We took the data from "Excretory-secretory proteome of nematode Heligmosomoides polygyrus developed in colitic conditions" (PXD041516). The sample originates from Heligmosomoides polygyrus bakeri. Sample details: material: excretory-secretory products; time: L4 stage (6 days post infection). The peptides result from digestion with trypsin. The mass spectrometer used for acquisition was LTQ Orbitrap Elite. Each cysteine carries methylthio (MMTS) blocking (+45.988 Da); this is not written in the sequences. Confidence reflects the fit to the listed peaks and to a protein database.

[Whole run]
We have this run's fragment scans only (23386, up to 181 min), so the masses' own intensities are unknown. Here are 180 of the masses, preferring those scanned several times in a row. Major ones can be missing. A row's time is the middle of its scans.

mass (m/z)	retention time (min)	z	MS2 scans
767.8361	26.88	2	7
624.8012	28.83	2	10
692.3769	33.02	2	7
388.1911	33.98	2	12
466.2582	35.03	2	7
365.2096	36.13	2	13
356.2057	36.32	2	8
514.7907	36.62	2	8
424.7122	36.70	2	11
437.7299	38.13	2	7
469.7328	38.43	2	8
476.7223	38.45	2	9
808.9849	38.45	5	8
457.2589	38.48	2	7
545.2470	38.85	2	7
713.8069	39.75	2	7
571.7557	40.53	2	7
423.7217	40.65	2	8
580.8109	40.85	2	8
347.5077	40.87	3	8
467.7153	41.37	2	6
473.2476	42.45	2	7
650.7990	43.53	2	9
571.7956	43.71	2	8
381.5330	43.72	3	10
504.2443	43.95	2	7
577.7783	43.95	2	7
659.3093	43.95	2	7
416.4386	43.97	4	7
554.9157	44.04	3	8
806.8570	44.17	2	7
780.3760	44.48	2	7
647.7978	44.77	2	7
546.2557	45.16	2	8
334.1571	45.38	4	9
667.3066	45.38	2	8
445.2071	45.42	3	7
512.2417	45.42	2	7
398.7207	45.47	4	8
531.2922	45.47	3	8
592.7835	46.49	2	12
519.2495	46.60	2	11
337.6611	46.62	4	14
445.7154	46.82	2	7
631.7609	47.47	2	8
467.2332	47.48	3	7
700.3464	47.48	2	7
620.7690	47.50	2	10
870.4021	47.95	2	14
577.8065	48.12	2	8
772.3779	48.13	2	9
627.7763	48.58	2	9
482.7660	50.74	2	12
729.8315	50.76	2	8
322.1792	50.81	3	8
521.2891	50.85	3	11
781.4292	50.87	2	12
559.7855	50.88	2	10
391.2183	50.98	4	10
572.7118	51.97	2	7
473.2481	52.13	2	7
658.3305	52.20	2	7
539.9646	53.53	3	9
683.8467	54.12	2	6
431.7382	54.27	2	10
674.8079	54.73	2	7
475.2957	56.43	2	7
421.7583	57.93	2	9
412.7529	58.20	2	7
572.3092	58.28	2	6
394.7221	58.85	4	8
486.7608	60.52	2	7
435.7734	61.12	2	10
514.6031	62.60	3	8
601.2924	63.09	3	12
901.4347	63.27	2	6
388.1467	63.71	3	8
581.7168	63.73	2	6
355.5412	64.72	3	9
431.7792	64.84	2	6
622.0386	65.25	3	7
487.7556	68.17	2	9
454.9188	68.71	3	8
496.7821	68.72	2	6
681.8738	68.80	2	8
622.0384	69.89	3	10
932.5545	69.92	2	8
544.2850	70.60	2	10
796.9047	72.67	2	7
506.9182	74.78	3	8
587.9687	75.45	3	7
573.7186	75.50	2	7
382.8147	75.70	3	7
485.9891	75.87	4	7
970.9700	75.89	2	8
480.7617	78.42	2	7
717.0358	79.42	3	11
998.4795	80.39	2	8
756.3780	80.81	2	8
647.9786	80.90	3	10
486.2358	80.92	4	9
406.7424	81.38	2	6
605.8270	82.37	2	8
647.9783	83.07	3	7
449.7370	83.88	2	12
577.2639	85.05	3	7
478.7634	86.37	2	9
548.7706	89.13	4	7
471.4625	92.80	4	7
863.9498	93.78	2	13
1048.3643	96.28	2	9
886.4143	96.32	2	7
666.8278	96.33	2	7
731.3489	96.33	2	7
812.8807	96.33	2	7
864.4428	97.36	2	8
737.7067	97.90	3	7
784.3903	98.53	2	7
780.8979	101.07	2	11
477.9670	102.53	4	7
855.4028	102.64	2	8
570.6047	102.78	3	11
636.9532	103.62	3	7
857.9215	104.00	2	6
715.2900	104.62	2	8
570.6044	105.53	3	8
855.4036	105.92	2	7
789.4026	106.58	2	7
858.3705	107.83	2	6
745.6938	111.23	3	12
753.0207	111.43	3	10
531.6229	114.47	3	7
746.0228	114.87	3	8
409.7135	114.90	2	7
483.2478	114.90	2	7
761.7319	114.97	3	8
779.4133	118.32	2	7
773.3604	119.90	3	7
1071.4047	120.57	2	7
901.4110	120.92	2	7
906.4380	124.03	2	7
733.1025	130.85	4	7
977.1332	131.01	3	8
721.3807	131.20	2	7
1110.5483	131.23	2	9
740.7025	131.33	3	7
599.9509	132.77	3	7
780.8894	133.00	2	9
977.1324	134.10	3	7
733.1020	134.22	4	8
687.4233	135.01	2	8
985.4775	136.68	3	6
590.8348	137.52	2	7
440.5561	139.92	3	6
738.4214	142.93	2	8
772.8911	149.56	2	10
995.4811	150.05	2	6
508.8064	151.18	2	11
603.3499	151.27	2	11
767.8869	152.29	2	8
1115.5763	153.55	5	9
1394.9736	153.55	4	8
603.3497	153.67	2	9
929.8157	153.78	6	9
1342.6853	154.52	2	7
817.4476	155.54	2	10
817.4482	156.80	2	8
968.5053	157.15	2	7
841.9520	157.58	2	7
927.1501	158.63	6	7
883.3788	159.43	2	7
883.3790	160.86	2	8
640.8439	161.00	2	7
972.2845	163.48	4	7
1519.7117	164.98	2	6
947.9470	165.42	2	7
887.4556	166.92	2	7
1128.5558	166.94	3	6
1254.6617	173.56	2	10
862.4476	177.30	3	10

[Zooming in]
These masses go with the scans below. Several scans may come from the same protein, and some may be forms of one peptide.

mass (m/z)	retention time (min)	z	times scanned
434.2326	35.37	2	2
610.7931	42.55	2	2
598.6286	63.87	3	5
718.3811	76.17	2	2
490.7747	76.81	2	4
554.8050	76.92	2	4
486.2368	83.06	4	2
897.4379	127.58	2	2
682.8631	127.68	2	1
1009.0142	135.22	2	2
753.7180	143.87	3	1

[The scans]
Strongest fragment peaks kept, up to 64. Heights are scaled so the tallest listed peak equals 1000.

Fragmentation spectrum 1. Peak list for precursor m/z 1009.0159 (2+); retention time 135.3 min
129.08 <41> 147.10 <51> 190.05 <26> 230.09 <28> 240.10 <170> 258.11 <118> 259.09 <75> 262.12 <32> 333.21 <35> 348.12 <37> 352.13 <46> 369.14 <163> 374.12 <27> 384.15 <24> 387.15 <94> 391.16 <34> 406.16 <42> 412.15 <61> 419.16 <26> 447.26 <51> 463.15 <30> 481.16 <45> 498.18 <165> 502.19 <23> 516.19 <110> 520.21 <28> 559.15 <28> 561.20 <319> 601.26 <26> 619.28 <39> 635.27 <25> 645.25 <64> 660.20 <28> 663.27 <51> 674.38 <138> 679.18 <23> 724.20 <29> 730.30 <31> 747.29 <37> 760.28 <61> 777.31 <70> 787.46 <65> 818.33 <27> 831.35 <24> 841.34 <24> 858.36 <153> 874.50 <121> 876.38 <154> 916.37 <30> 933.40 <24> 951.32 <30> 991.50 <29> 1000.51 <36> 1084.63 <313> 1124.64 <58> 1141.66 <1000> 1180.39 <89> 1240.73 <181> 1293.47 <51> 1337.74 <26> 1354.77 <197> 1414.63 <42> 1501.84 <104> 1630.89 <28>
Putative peptide: EQEEFNVGPLSILNNSVK 99%
Protein: Small nuclear ribonucleoprotein Sm D2 (HPBE_LOCUS13692, A0A183FYH0)
Fragment assignments:
240.10 b2-H2O
258.11 b2
262.12 internal FN
333.21 y3
369.14 b3-H2O
387.15 b3
391.16 internal EFN
406.16 internal EEF
447.26 y4
498.18 b4-H2O
516.19 b4
520.21 internal EEFN
635.27 a5
645.25 b5-H2O
663.27 b5
674.38 y6
760.28 b6-NH3
777.31 b6
787.46 y7
858.36 b7-H2O
874.50 y8
876.38 b7
916.37 b8-NH3
933.40 b8
1000.51 precursor-NH3++
1084.63 y10
1124.64 y11-NH3
1141.66 y11
1240.73 y12
1337.74 y13-NH3
1354.77 y13
1501.84 y14
1630.89 y15

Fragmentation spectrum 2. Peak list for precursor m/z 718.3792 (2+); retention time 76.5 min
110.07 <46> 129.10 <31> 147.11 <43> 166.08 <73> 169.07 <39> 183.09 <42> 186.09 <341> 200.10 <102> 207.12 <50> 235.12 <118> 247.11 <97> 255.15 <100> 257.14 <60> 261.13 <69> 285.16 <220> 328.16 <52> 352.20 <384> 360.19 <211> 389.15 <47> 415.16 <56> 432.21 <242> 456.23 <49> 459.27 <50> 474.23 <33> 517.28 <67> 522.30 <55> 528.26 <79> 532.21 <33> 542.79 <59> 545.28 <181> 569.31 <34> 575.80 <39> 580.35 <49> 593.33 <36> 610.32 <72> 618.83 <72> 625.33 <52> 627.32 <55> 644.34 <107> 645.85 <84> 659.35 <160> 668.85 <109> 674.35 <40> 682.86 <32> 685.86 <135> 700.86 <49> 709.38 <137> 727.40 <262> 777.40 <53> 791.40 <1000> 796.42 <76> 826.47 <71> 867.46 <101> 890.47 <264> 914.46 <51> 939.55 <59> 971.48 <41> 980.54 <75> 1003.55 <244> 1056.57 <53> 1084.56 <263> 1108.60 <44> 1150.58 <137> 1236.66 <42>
Putative peptide: AQQQLAHHGLPHV 99%
Protein: GLOBIN domain-containing protein (HPBE_LOCUS8958, A0A183FNA3)
Fragment assignments:
110.07 H immonium
200.10 b2
255.15 y2
328.16 b3
352.20 y3
456.23 b4
522.30 y5
542.79 b10++
569.31 b5
610.32 y11-NH3++
618.83 y11++
674.35 y12-NH3++
682.86 y12++
709.38 precursor-H2O++
777.40 b7
796.42 y7
867.46 y8
914.46 b8
971.48 b9
980.54 y9
1056.57 a10
1084.56 b10
1108.60 y10
1236.66 y11

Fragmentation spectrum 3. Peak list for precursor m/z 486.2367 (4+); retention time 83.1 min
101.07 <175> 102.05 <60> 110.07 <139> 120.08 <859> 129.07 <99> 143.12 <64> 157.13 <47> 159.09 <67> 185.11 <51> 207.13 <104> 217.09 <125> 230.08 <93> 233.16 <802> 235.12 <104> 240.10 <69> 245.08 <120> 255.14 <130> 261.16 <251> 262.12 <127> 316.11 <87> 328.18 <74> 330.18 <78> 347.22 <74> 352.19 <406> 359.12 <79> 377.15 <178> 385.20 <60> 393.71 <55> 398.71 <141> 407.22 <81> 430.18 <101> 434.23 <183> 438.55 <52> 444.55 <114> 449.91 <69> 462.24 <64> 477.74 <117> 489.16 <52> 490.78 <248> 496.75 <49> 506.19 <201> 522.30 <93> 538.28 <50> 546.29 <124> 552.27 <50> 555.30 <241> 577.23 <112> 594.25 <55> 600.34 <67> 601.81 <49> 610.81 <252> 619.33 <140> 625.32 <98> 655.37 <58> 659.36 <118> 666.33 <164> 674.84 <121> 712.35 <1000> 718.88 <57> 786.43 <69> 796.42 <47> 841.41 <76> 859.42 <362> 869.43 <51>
Relative to scan 2, this peptide measures about 506.17 Da heavier. The peaks in common include that scan's y2, y5 and y7.
Putative peptide: FNDEAQQQ[+0.9840]LAHHGLPHV 90% or FNDEAQQ[+0.9840]QLAHHGLPHV 10%
Protein: GLOBIN domain-containing protein (HPBE_LOCUS8958, A0A183FNA3)
Fragment assignments, assuming the first:
110.07 H immonium
120.08 F immonium
245.08 internal DE
255.14 y2
262.12 b2
316.11 internal DEA
330.18 y6++
359.12 internal NDE
377.15 b3
398.71 y7++
434.23 y8++
489.16 b4-NH3
490.78 y9++
506.19 b4
522.30 y5
555.30 y10++
577.23 b5
610.81 y11-NH3++
619.33 y11++
659.36 y6
674.84 y12-NH3++
718.88 y13++
796.42 y7

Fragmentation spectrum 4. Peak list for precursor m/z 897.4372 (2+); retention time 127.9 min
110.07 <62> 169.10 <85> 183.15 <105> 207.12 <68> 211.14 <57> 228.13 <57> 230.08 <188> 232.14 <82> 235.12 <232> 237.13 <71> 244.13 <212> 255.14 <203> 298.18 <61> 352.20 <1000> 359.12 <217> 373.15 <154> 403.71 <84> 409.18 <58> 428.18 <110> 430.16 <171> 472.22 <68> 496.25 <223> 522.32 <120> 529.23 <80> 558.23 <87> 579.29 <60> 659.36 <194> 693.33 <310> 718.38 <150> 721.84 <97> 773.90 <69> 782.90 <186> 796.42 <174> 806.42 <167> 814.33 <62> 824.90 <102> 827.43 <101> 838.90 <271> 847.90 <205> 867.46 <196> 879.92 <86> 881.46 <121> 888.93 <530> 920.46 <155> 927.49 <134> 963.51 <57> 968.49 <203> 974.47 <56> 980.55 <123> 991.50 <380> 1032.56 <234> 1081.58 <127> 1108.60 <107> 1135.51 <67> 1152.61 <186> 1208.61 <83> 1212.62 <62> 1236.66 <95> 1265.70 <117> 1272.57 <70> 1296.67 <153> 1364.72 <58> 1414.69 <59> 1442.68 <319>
Relative to scan 2, this peptide measures about 358.12 Da heavier. Shared peaks include scan 2's y2, y3, y7, y8, y9, y10 and y11. Shifted by that mass, divided by the ion's charge: scan 2's b4 to 814.33 (b7 here), b7 to 1135.51 (b10 here), b8 to 1272.57 (b11 here), b10 to 1442.68 (b13 here), b10++ to 721.84 (b13++ here).
Putative peptide: NDEAQQQLAHHGLPHV 99%
Protein: GLOBIN domain-containing protein (HPBE_LOCUS8958, A0A183FNA3)
Fragment assignments:
110.07 H immonium
183.15 internal LP-CO
207.12 internal PH-CO
211.14 internal LP
230.08 b2
235.12 internal PH
237.13 y2-H2O
255.14 y2
352.20 y3
359.12 b3
430.16 b4
659.36 y6
718.38 y13++
721.84 b13++
773.90 y14-H2O++
782.90 y14++
796.42 y7
814.33 b7
838.90 b15++
867.46 y8
888.93 precursor-NH3++
980.55 y9
1108.60 y10
1135.51 b10
1236.66 y11
1272.57 b11
1364.72 y12
1414.69 a13
1442.68 b13

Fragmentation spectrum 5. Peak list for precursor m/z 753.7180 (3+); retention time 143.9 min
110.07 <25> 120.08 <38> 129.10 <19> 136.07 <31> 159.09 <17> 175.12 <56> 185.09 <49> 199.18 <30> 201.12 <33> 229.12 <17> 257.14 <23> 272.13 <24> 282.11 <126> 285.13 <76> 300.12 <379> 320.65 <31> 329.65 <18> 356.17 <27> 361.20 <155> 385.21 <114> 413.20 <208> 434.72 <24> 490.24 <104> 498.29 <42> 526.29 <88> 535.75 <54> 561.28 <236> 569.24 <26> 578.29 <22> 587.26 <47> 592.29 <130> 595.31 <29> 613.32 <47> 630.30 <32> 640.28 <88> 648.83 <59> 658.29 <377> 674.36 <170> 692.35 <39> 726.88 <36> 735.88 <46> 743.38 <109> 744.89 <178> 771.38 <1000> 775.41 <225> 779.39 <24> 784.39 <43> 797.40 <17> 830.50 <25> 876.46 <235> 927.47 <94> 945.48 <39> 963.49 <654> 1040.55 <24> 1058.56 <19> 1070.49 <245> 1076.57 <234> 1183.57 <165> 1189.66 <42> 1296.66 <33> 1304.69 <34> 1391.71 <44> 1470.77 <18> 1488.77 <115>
Putative peptide: HFASGSAIPSDLLSTTLAEWR 99%
Protein: SCP domain-containing protein (HPBE_LOCUS9847, A0A183FQ65)
Fragment assignments:
110.07 H immonium
120.08 F immonium
175.12 y1
229.12 internal DL
257.14 a2
282.11 internal PSD-H2O
285.13 b2
300.12 internal PSD
320.65 b7-H2O++
329.65 b7++
356.17 b3
361.20 y2
413.20 internal IPSD
434.72 b9++
490.24 y3
526.29 internal PSDLL
535.75 b11++
561.28 y4
569.24 b6-H2O
592.29 b12++
613.32 internal PSDLLS
630.30 a7
640.28 b7-H2O
648.83 b13++
658.29 b7
674.36 y5
692.35 b14++
735.88 y13-H2O++
743.38 a8
744.89 y13++
771.38 b8
775.41 y6
784.39 b16-H2O++
876.46 y7
945.48 y8-H2O
963.49 y8
1058.56 y9-H2O
1070.49 b11
1076.57 y9
1183.57 b12
1189.66 y10
1296.66 b13
1304.69 y11
1391.71 y12
1470.77 y13-H2O
1488.77 y13

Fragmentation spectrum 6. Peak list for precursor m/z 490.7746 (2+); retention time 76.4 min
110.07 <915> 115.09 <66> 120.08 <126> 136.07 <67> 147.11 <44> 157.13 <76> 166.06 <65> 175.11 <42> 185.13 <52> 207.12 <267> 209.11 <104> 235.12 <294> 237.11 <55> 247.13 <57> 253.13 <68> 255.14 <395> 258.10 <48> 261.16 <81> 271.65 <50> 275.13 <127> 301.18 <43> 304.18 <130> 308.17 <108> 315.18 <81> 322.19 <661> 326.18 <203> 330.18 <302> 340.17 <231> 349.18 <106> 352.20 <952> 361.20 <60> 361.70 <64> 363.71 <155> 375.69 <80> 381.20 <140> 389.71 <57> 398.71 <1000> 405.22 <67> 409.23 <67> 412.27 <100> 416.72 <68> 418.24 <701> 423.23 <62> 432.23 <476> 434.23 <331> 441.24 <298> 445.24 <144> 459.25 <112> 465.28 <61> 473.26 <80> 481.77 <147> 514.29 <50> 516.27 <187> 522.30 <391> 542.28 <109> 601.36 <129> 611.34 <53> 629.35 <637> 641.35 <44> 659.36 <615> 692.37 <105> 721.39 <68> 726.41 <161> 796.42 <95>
Against scan 2, the neutral mass is about 455.21 Da lighter. Shared peaks include scan 2's y2, y3, y5 and y7. Shifted by that mass, divided by the ion's charge: that scan's b7 to 322.19 (b3 here), b8 to 459.25 (b4 here), b9 to 516.27 (b5 here), b10 to 629.35 (b6 here), b10++ to 315.18 (b6++ here).
Putative peptide: LAHHGLPHV 99%
Protein: GLOBIN domain-containing protein (HPBE_LOCUS8958, A0A183FNA3)
Fragment assignments:
110.07 H immonium
157.13 a2
185.13 b2
207.12 internal PH-CO
235.12 internal PH
255.14 y2
275.13 internal HH
304.18 b3-H2O
308.17 internal HGL
315.18 b6++
322.19 b3
330.18 y6++
352.20 y3
363.71 b7++
398.71 y7++
405.22 internal HGLP
423.23 b8-H2O++
432.23 b8++
434.23 y8++
459.25 b4
465.28 y4
481.77 precursor-H2O++
516.27 b5
522.30 y5
601.36 a6
611.34 b6-H2O
629.35 b6
659.36 y6
726.41 b7
796.42 y7

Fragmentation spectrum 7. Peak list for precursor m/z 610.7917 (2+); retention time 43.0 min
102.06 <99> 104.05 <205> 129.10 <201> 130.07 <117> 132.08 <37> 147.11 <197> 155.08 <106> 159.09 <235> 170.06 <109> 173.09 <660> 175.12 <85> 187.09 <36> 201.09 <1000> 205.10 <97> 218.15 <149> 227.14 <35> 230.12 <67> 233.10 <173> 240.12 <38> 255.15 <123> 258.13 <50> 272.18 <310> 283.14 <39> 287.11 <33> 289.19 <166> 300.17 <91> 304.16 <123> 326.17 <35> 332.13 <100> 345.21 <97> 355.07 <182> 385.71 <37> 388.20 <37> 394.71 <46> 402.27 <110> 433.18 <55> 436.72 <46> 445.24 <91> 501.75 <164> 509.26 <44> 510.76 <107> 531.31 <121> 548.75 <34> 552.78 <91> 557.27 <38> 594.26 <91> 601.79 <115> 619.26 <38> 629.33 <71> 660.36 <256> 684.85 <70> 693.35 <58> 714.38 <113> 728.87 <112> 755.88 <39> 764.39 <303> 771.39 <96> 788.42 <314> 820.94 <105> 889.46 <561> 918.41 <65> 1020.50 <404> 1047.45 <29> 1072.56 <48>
Putative peptide: AEMTQEELAAK 90%
Protein: Small nuclear ribonucleoprotein Sm D2 (HPBE_LOCUS13692, A0A183FYH0)
Fragment assignments:
102.06 E immonium
104.05 M immonium
147.11 y1
173.09 a2
201.09 b2
218.15 y2
230.12 internal TQ
289.19 y3
332.13 b3
385.71 y7-H2O++
394.71 y7++
402.27 y4
433.18 b4
436.72 y8-NH3++
445.24 y8++
501.75 y9-H2O++
510.76 y9++
531.31 y5
601.79 precursor-H2O++
660.36 y6
771.39 y7-NH3
788.42 y7
889.46 y8
1020.50 y9

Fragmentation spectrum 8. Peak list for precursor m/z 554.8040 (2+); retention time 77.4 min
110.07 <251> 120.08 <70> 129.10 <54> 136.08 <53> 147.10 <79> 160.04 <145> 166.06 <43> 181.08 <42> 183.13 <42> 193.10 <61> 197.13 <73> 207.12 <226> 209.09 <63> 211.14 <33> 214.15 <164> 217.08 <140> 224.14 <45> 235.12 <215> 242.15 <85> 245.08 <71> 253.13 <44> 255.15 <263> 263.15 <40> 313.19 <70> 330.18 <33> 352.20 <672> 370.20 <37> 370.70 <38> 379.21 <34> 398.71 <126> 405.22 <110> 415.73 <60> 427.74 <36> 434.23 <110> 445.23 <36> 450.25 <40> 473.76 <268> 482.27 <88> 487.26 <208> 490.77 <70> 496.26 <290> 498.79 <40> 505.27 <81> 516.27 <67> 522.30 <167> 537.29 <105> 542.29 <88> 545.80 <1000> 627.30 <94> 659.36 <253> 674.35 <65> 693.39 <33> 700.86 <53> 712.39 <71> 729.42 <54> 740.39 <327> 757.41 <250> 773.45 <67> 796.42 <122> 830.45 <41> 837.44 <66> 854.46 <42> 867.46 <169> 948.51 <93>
Relative to scan 6, the neutral mass is about 128.06 Da heavier. Shared peaks include scan 6's y2, y3, y5, y6, y6++, y7, y7++ and y8++. Shifted by that mass, divided by the ion's charge: scan 6's b2 to 313.19 (b3 here), b3 to 450.25 (b4 here), b6 to 757.41 (b7 here), b6++ to 379.21 (b7++ here), b7 to 854.46 (b8 here).
Putative peptide: QLAHHGLPHV 99%
Protein: GLOBIN domain-containing protein (HPBE_LOCUS8958, A0A183FNA3)
Fragment assignments:
110.07 H immonium
207.12 internal PH-CO
211.14 internal LP
214.15 a2
224.14 b2-H2O
235.12 internal PH
242.15 b2
255.15 y2
313.19 b3
330.18 y6++
352.20 y3
370.20 b7-H2O++
370.70 b7-NH3++
379.21 b7++
398.71 y7++
405.22 internal HGLP
434.23 y8++
445.23 internal HHGL
450.25 b4
487.26 b9-H2O++
490.77 y9++
496.26 b9++
522.30 y5
545.80 precursor-H2O++
627.30 b6-NH3
659.36 y6
729.42 a7
740.39 b7-NH3
757.41 b7
796.42 y7
837.44 b8-NH3
854.46 b8
867.46 y8

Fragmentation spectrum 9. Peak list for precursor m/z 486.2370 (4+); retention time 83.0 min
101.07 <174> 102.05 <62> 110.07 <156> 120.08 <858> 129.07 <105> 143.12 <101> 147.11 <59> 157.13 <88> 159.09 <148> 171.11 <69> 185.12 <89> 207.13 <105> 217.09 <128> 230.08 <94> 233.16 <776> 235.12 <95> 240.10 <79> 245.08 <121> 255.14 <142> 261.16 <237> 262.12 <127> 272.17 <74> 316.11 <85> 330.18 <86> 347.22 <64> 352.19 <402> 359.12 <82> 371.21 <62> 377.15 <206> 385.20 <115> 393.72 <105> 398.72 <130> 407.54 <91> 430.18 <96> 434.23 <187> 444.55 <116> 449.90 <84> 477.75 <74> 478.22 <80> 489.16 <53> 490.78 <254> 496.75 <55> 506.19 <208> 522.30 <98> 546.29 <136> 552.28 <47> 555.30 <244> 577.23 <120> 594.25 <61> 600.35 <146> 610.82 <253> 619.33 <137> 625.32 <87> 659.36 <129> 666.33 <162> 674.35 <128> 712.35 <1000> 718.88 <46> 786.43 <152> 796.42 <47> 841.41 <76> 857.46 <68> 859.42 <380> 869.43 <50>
The same precursor as scan 3 and at about the same time. Recurring here: scan 3's y6++, y7, y7++, y8++, y9++, y10++, y11++ and y13++.
Putative peptide: FNDEAQQQ[+0.9840]LAHHGLPHV 90% or FNDEAQQ[+0.9840]QLAHHGLPHV 10%
Protein: GLOBIN domain-containing protein (HPBE_LOCUS8958, A0A183FNA3)
Fragment assignments, assuming the first:
101.07 Q immonium
102.05 E immonium
110.07 H immonium
120.08 F immonium
255.14 y2
262.12 b2
316.11 internal DEA
330.18 y6++
359.12 internal NDE
377.15 b3
398.72 y7++
434.23 y8++
489.16 b4-NH3
490.78 y9++
506.19 b4
522.30 y5
555.30 y10++
577.23 b5
610.82 y11-NH3++
619.33 y11++
659.36 y6
718.88 y13++
796.42 y7

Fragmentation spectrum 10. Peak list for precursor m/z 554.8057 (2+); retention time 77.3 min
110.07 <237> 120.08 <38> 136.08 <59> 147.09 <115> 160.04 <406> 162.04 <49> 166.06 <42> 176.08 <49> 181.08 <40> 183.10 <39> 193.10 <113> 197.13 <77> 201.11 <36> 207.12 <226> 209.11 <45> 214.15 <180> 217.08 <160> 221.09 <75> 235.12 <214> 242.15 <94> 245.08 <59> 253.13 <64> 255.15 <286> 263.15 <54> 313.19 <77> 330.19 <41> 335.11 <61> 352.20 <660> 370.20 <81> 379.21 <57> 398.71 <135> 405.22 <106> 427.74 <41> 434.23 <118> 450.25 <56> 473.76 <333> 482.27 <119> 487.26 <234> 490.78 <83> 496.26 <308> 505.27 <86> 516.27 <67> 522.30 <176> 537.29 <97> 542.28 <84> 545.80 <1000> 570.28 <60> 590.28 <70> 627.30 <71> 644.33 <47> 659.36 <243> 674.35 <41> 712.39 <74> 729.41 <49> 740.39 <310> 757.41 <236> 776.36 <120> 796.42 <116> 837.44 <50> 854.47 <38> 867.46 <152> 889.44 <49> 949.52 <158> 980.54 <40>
Same precursor as scan 8 and at about the same time. Recurring here: that scan's y5, y6, y6++, y7, y7++, y8, y8++ and y9++.
Putative peptide: QLAHHGLPHV 99%
Protein: GLOBIN domain-containing protein (HPBE_LOCUS8958, A0A183FNA3)
Fragment assignments:
110.07 H immonium
207.12 internal PH-CO
214.15 a2
235.12 internal PH
242.15 b2
255.15 y2
330.19 y6++
352.20 y3
370.20 b7-H2O++
379.21 b7++
398.71 y7++
405.22 internal HGLP
427.74 b8++
434.23 y8++
450.25 b4
487.26 b9-H2O++
490.78 y9++
496.26 b9++
522.30 y5
545.80 precursor-H2O++
570.28 b5-NH3
627.30 b6-NH3
644.33 b6
659.36 y6
729.41 a7
740.39 b7-NH3
757.41 b7
796.42 y7
837.44 b8-NH3
854.47 b8
867.46 y8
980.54 y9

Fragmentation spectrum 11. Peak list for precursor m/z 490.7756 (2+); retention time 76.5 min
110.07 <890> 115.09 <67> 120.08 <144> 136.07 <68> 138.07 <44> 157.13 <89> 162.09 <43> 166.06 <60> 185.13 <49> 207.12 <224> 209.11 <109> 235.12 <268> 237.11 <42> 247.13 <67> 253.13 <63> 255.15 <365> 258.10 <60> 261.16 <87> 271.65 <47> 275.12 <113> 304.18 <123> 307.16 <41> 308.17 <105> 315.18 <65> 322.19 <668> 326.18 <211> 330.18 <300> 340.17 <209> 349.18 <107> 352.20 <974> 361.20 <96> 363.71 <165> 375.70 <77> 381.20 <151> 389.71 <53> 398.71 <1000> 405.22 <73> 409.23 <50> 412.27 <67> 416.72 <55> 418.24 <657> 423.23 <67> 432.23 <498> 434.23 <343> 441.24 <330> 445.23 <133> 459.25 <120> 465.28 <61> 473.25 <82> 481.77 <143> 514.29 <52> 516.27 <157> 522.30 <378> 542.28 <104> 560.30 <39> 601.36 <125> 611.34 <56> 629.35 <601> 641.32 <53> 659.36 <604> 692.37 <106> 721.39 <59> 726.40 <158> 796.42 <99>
Same precursor as scan 6 and at about the same time. Recurring here: that scan's y3, y4, y5, y6, y6++, y7, y7++ and y8++.
Putative peptide: LAHHGLPHV 99%
Protein: GLOBIN domain-containing protein (HPBE_LOCUS8958, A0A183FNA3)
Fragment assignments:
110.07 H immonium
185.13 b2
207.12 internal PH-CO
235.12 internal PH
255.15 y2
275.12 internal HH
304.18 b3-H2O
308.17 internal HGL
315.18 b6++
322.19 b3
330.18 y6++
352.20 y3
363.71 b7++
398.71 y7++
405.22 internal HGLP
423.23 b8-H2O++
432.23 b8++
434.23 y8++
459.25 b4
465.28 y4
481.77 precursor-H2O++
516.27 b5
522.30 y5
601.36 a6
611.34 b6-H2O
629.35 b6
659.36 y6
726.40 b7
796.42 y7

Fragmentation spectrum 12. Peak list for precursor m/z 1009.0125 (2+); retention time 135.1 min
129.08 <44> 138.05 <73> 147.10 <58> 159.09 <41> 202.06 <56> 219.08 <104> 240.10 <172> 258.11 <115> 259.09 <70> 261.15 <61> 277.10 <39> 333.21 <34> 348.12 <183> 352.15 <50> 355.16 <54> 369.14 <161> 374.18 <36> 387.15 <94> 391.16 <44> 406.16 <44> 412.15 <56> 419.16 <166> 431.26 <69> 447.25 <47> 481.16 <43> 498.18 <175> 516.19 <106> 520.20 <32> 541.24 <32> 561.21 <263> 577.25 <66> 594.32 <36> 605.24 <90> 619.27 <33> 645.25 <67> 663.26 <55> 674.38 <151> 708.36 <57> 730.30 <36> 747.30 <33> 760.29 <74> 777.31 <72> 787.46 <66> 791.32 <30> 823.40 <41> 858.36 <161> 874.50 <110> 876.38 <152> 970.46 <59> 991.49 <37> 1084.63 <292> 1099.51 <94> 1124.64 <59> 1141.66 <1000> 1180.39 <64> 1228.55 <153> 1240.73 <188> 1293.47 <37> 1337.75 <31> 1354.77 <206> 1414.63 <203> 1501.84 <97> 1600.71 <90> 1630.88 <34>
The same precursor as scan 1 and at about the same time. Recurring here: that scan's y7, y8, y10, y11, y12, y13, y14 and y15.
Putative peptide: EQEEFNVGPLSILNNSVK 99%
Protein: Small nuclear ribonucleoprotein Sm D2 (HPBE_LOCUS13692, A0A183FYH0)
Fragment assignments:
240.10 b2-H2O
258.11 b2
259.09 internal EE
333.21 y3
369.14 b3-H2O
387.15 b3
391.16 internal EFN
406.16 internal EEF
447.25 y4
498.18 b4-H2O
516.19 b4
520.20 internal EEFN
645.25 b5-H2O
663.26 b5
674.38 y6
760.29 b6-NH3
777.31 b6
787.46 y7
858.36 b7-H2O
874.50 y8
876.38 b7
1084.63 y10
1124.64 y11-NH3
1141.66 y11
1240.73 y12
1337.75 y13-NH3
1354.77 y13
1501.84 y14
1630.88 y15
Looks chimeric with: AM[+15.9949]EAWWEEFDNYGLNK (2+), giving b2 219.08, b3 348.12, b4 419.16, y4 431.26, y5 594.32, b5 605.24, y6 708.36, b6 791.32, y7 823.40, y8 970.46, y9 1099.51, y10 1228.55, y11 1414.63, y12 1600.71

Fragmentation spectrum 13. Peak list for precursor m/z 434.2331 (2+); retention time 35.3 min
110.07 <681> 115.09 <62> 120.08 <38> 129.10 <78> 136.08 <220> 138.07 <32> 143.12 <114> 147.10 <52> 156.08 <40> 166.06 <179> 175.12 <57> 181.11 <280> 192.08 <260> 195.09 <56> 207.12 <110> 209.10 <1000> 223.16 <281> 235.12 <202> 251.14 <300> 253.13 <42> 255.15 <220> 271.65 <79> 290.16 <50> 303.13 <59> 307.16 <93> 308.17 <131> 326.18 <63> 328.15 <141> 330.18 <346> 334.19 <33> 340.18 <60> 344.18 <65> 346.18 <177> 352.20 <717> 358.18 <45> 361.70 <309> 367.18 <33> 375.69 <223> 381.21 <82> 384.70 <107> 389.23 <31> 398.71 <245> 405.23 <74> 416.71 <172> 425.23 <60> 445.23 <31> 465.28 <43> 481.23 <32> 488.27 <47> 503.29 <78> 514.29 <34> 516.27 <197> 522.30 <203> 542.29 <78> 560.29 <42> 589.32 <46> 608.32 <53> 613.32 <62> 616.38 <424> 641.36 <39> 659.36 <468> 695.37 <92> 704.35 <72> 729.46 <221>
Compared with scan 6, the neutral mass is about 113.08 Da lighter. Shared peaks include that scan's y2, y3, y4, y5, y6, y6++ and y7++. Shifted by that mass, divided by the ion's charge: that scan's b3 to 209.10 (b2 here), b6 to 516.27 (b5 here), b7 to 613.32 (b6 here), b7++ to 307.16 (b6++ here), b8++ to 375.69 (b7++ here).
Putative peptide: AHHGLPHV 99%
Protein: GLOBIN domain-containing protein (HPBE_LOCUS8958, A0A183FNA3)
Fragment assignments:
110.07 H immonium
181.11 a2
195.09 internal HG
207.12 internal PH-CO
209.10 b2
235.12 internal PH
255.15 y2
307.16 b6++
308.17 internal HGL
328.15 b3-H2O
330.18 y6++
334.19 y3-H2O
352.20 y3
375.69 b7++
398.71 y7++
405.23 internal HGLP
425.23 precursor-H2O++
445.23 internal HHGL
465.28 y4
488.27 a5
516.27 b5
522.30 y5
613.32 b6
659.36 y6

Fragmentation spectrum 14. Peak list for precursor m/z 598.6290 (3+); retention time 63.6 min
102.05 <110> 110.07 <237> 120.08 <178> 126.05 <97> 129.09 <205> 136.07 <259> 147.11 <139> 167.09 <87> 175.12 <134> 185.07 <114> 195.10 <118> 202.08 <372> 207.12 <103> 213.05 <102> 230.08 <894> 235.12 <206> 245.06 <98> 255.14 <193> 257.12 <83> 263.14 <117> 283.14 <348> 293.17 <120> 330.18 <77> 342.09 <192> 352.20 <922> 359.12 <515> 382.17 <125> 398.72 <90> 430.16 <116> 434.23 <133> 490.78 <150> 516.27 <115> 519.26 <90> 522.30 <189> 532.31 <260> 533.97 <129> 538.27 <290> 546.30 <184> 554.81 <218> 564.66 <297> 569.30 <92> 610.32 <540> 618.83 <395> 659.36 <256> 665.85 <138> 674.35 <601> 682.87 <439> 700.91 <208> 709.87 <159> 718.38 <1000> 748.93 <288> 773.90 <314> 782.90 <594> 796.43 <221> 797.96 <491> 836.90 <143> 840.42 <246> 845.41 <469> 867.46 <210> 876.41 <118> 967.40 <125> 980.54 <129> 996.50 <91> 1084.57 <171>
Same neutral mass as scan 4, at another charge, but 64 min earlier. Recurring here: that scan's y2, y3, y6, y7, y8, y9, y13++ and y14++.
Putative peptide: NDEAQQQLAHHGLPHV 99%
Protein: GLOBIN domain-containing protein (HPBE_LOCUS8958, A0A183FNA3)
Fragment assignments:
102.05 E immonium
110.07 H immonium
202.08 a2
207.12 internal PH-CO
213.05 b2-NH3
230.08 b2
235.12 internal PH
255.14 y2
257.12 internal QQ
330.18 y6++
342.09 b3-NH3
352.20 y3
359.12 b3
398.72 y7++
430.16 b4
434.23 y8++
490.78 y9++
522.30 y5
546.30 y10-NH3++
554.81 y10++
610.32 y11-NH3++
618.83 y11++
659.36 y6
674.35 y12-NH3++
682.87 y12++
709.87 y13-NH3++
718.38 y13++
773.90 y14-H2O++
782.90 y14++
796.43 y7
840.42 y15++
867.46 y8
980.54 y9

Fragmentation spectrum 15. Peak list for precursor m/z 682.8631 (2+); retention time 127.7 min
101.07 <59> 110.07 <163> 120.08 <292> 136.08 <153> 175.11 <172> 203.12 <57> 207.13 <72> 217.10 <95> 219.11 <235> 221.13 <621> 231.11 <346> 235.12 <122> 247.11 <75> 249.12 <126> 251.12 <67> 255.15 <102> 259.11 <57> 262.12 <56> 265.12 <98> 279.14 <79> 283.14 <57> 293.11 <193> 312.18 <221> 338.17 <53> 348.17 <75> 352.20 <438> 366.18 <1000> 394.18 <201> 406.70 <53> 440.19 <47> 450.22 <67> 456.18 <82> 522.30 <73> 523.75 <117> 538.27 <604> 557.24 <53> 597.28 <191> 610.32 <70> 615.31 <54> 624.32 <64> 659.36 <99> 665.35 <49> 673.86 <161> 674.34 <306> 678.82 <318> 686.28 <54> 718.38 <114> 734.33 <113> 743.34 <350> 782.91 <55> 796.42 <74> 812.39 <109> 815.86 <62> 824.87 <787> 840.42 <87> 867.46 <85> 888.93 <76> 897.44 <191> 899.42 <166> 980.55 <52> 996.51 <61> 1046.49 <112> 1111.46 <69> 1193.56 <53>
Against scan 2, the neutral mass is about 71.03 Da lighter. The peaks in common include that scan's y2, y3, y5, y7, y8 and y9.
Putative peptide: QQQLAHHGLPHV 95%
Protein: GLOBIN domain-containing protein (HPBE_LOCUS8958, A0A183FNA3)
Fragment assignments:
101.07 a1
110.07 H immonium
255.15 y2
352.20 y3
522.30 y5
610.32 y11-NH3++
615.31 b11-H2O++
624.32 b11++
659.36 y6
673.86 precursor-H2O++
674.34 precursor-NH3++
796.42 y7
867.46 y8
980.55 y9
996.51 b9-NH3

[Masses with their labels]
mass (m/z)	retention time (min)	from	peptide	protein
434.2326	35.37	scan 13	AHHGLPHV	GLOBIN domain-containing protein (A0A183FNA3)
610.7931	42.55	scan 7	AEMTQEELAAK	Small nuclear ribonucleoprotein Sm D2 (A0A183FYH0)
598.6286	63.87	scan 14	NDEAQQQLAHHGLPHV	GLOBIN domain-containing protein (A0A183FNA3)
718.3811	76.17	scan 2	AQQQLAHHGLPHV	GLOBIN domain-containing protein (A0A183FNA3)
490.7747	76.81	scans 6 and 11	LAHHGLPHV	GLOBIN domain-containing protein (A0A183FNA3)
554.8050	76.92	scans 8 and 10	QLAHHGLPHV	GLOBIN domain-containing protein (A0A183FNA3)
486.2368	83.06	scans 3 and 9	FNDEAQQQ[+0.9840]LAHHGLPHV (site uncertain)	GLOBIN domain-containing protein (A0A183FNA3)
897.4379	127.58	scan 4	NDEAQQQLAHHGLPHV	GLOBIN domain-containing protein (A0A183FNA3)
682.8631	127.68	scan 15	QQQLAHHGLPHV	GLOBIN domain-containing protein (A0A183FNA3)
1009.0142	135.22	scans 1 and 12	EQEEFNVGPLSILNNSVK	Small nuclear ribonucleoprotein Sm D2 (A0A183FYH0)
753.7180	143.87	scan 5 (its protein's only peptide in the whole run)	HFASGSAIPSDLLSTTLAEWR	SCP domain-containing protein (A0A183FQ65) (rests on one peptide)

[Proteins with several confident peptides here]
- Scans 1, 7 and 12: 2 peptides of Small nuclear ribonucleoprotein Sm D2 (HPBE_LOCUS13692, A0A183FYH0). These scans cover residues 6-34 of its 115 residues.
- Scans 2, 3, 4, 6, 8, 9, 10, 11, 13, 14 and 15: 7 peptides of GLOBIN domain-containing protein (HPBE_LOCUS8958, A0A183FNA3). These scans cover residues 160-176 of its 176 residues.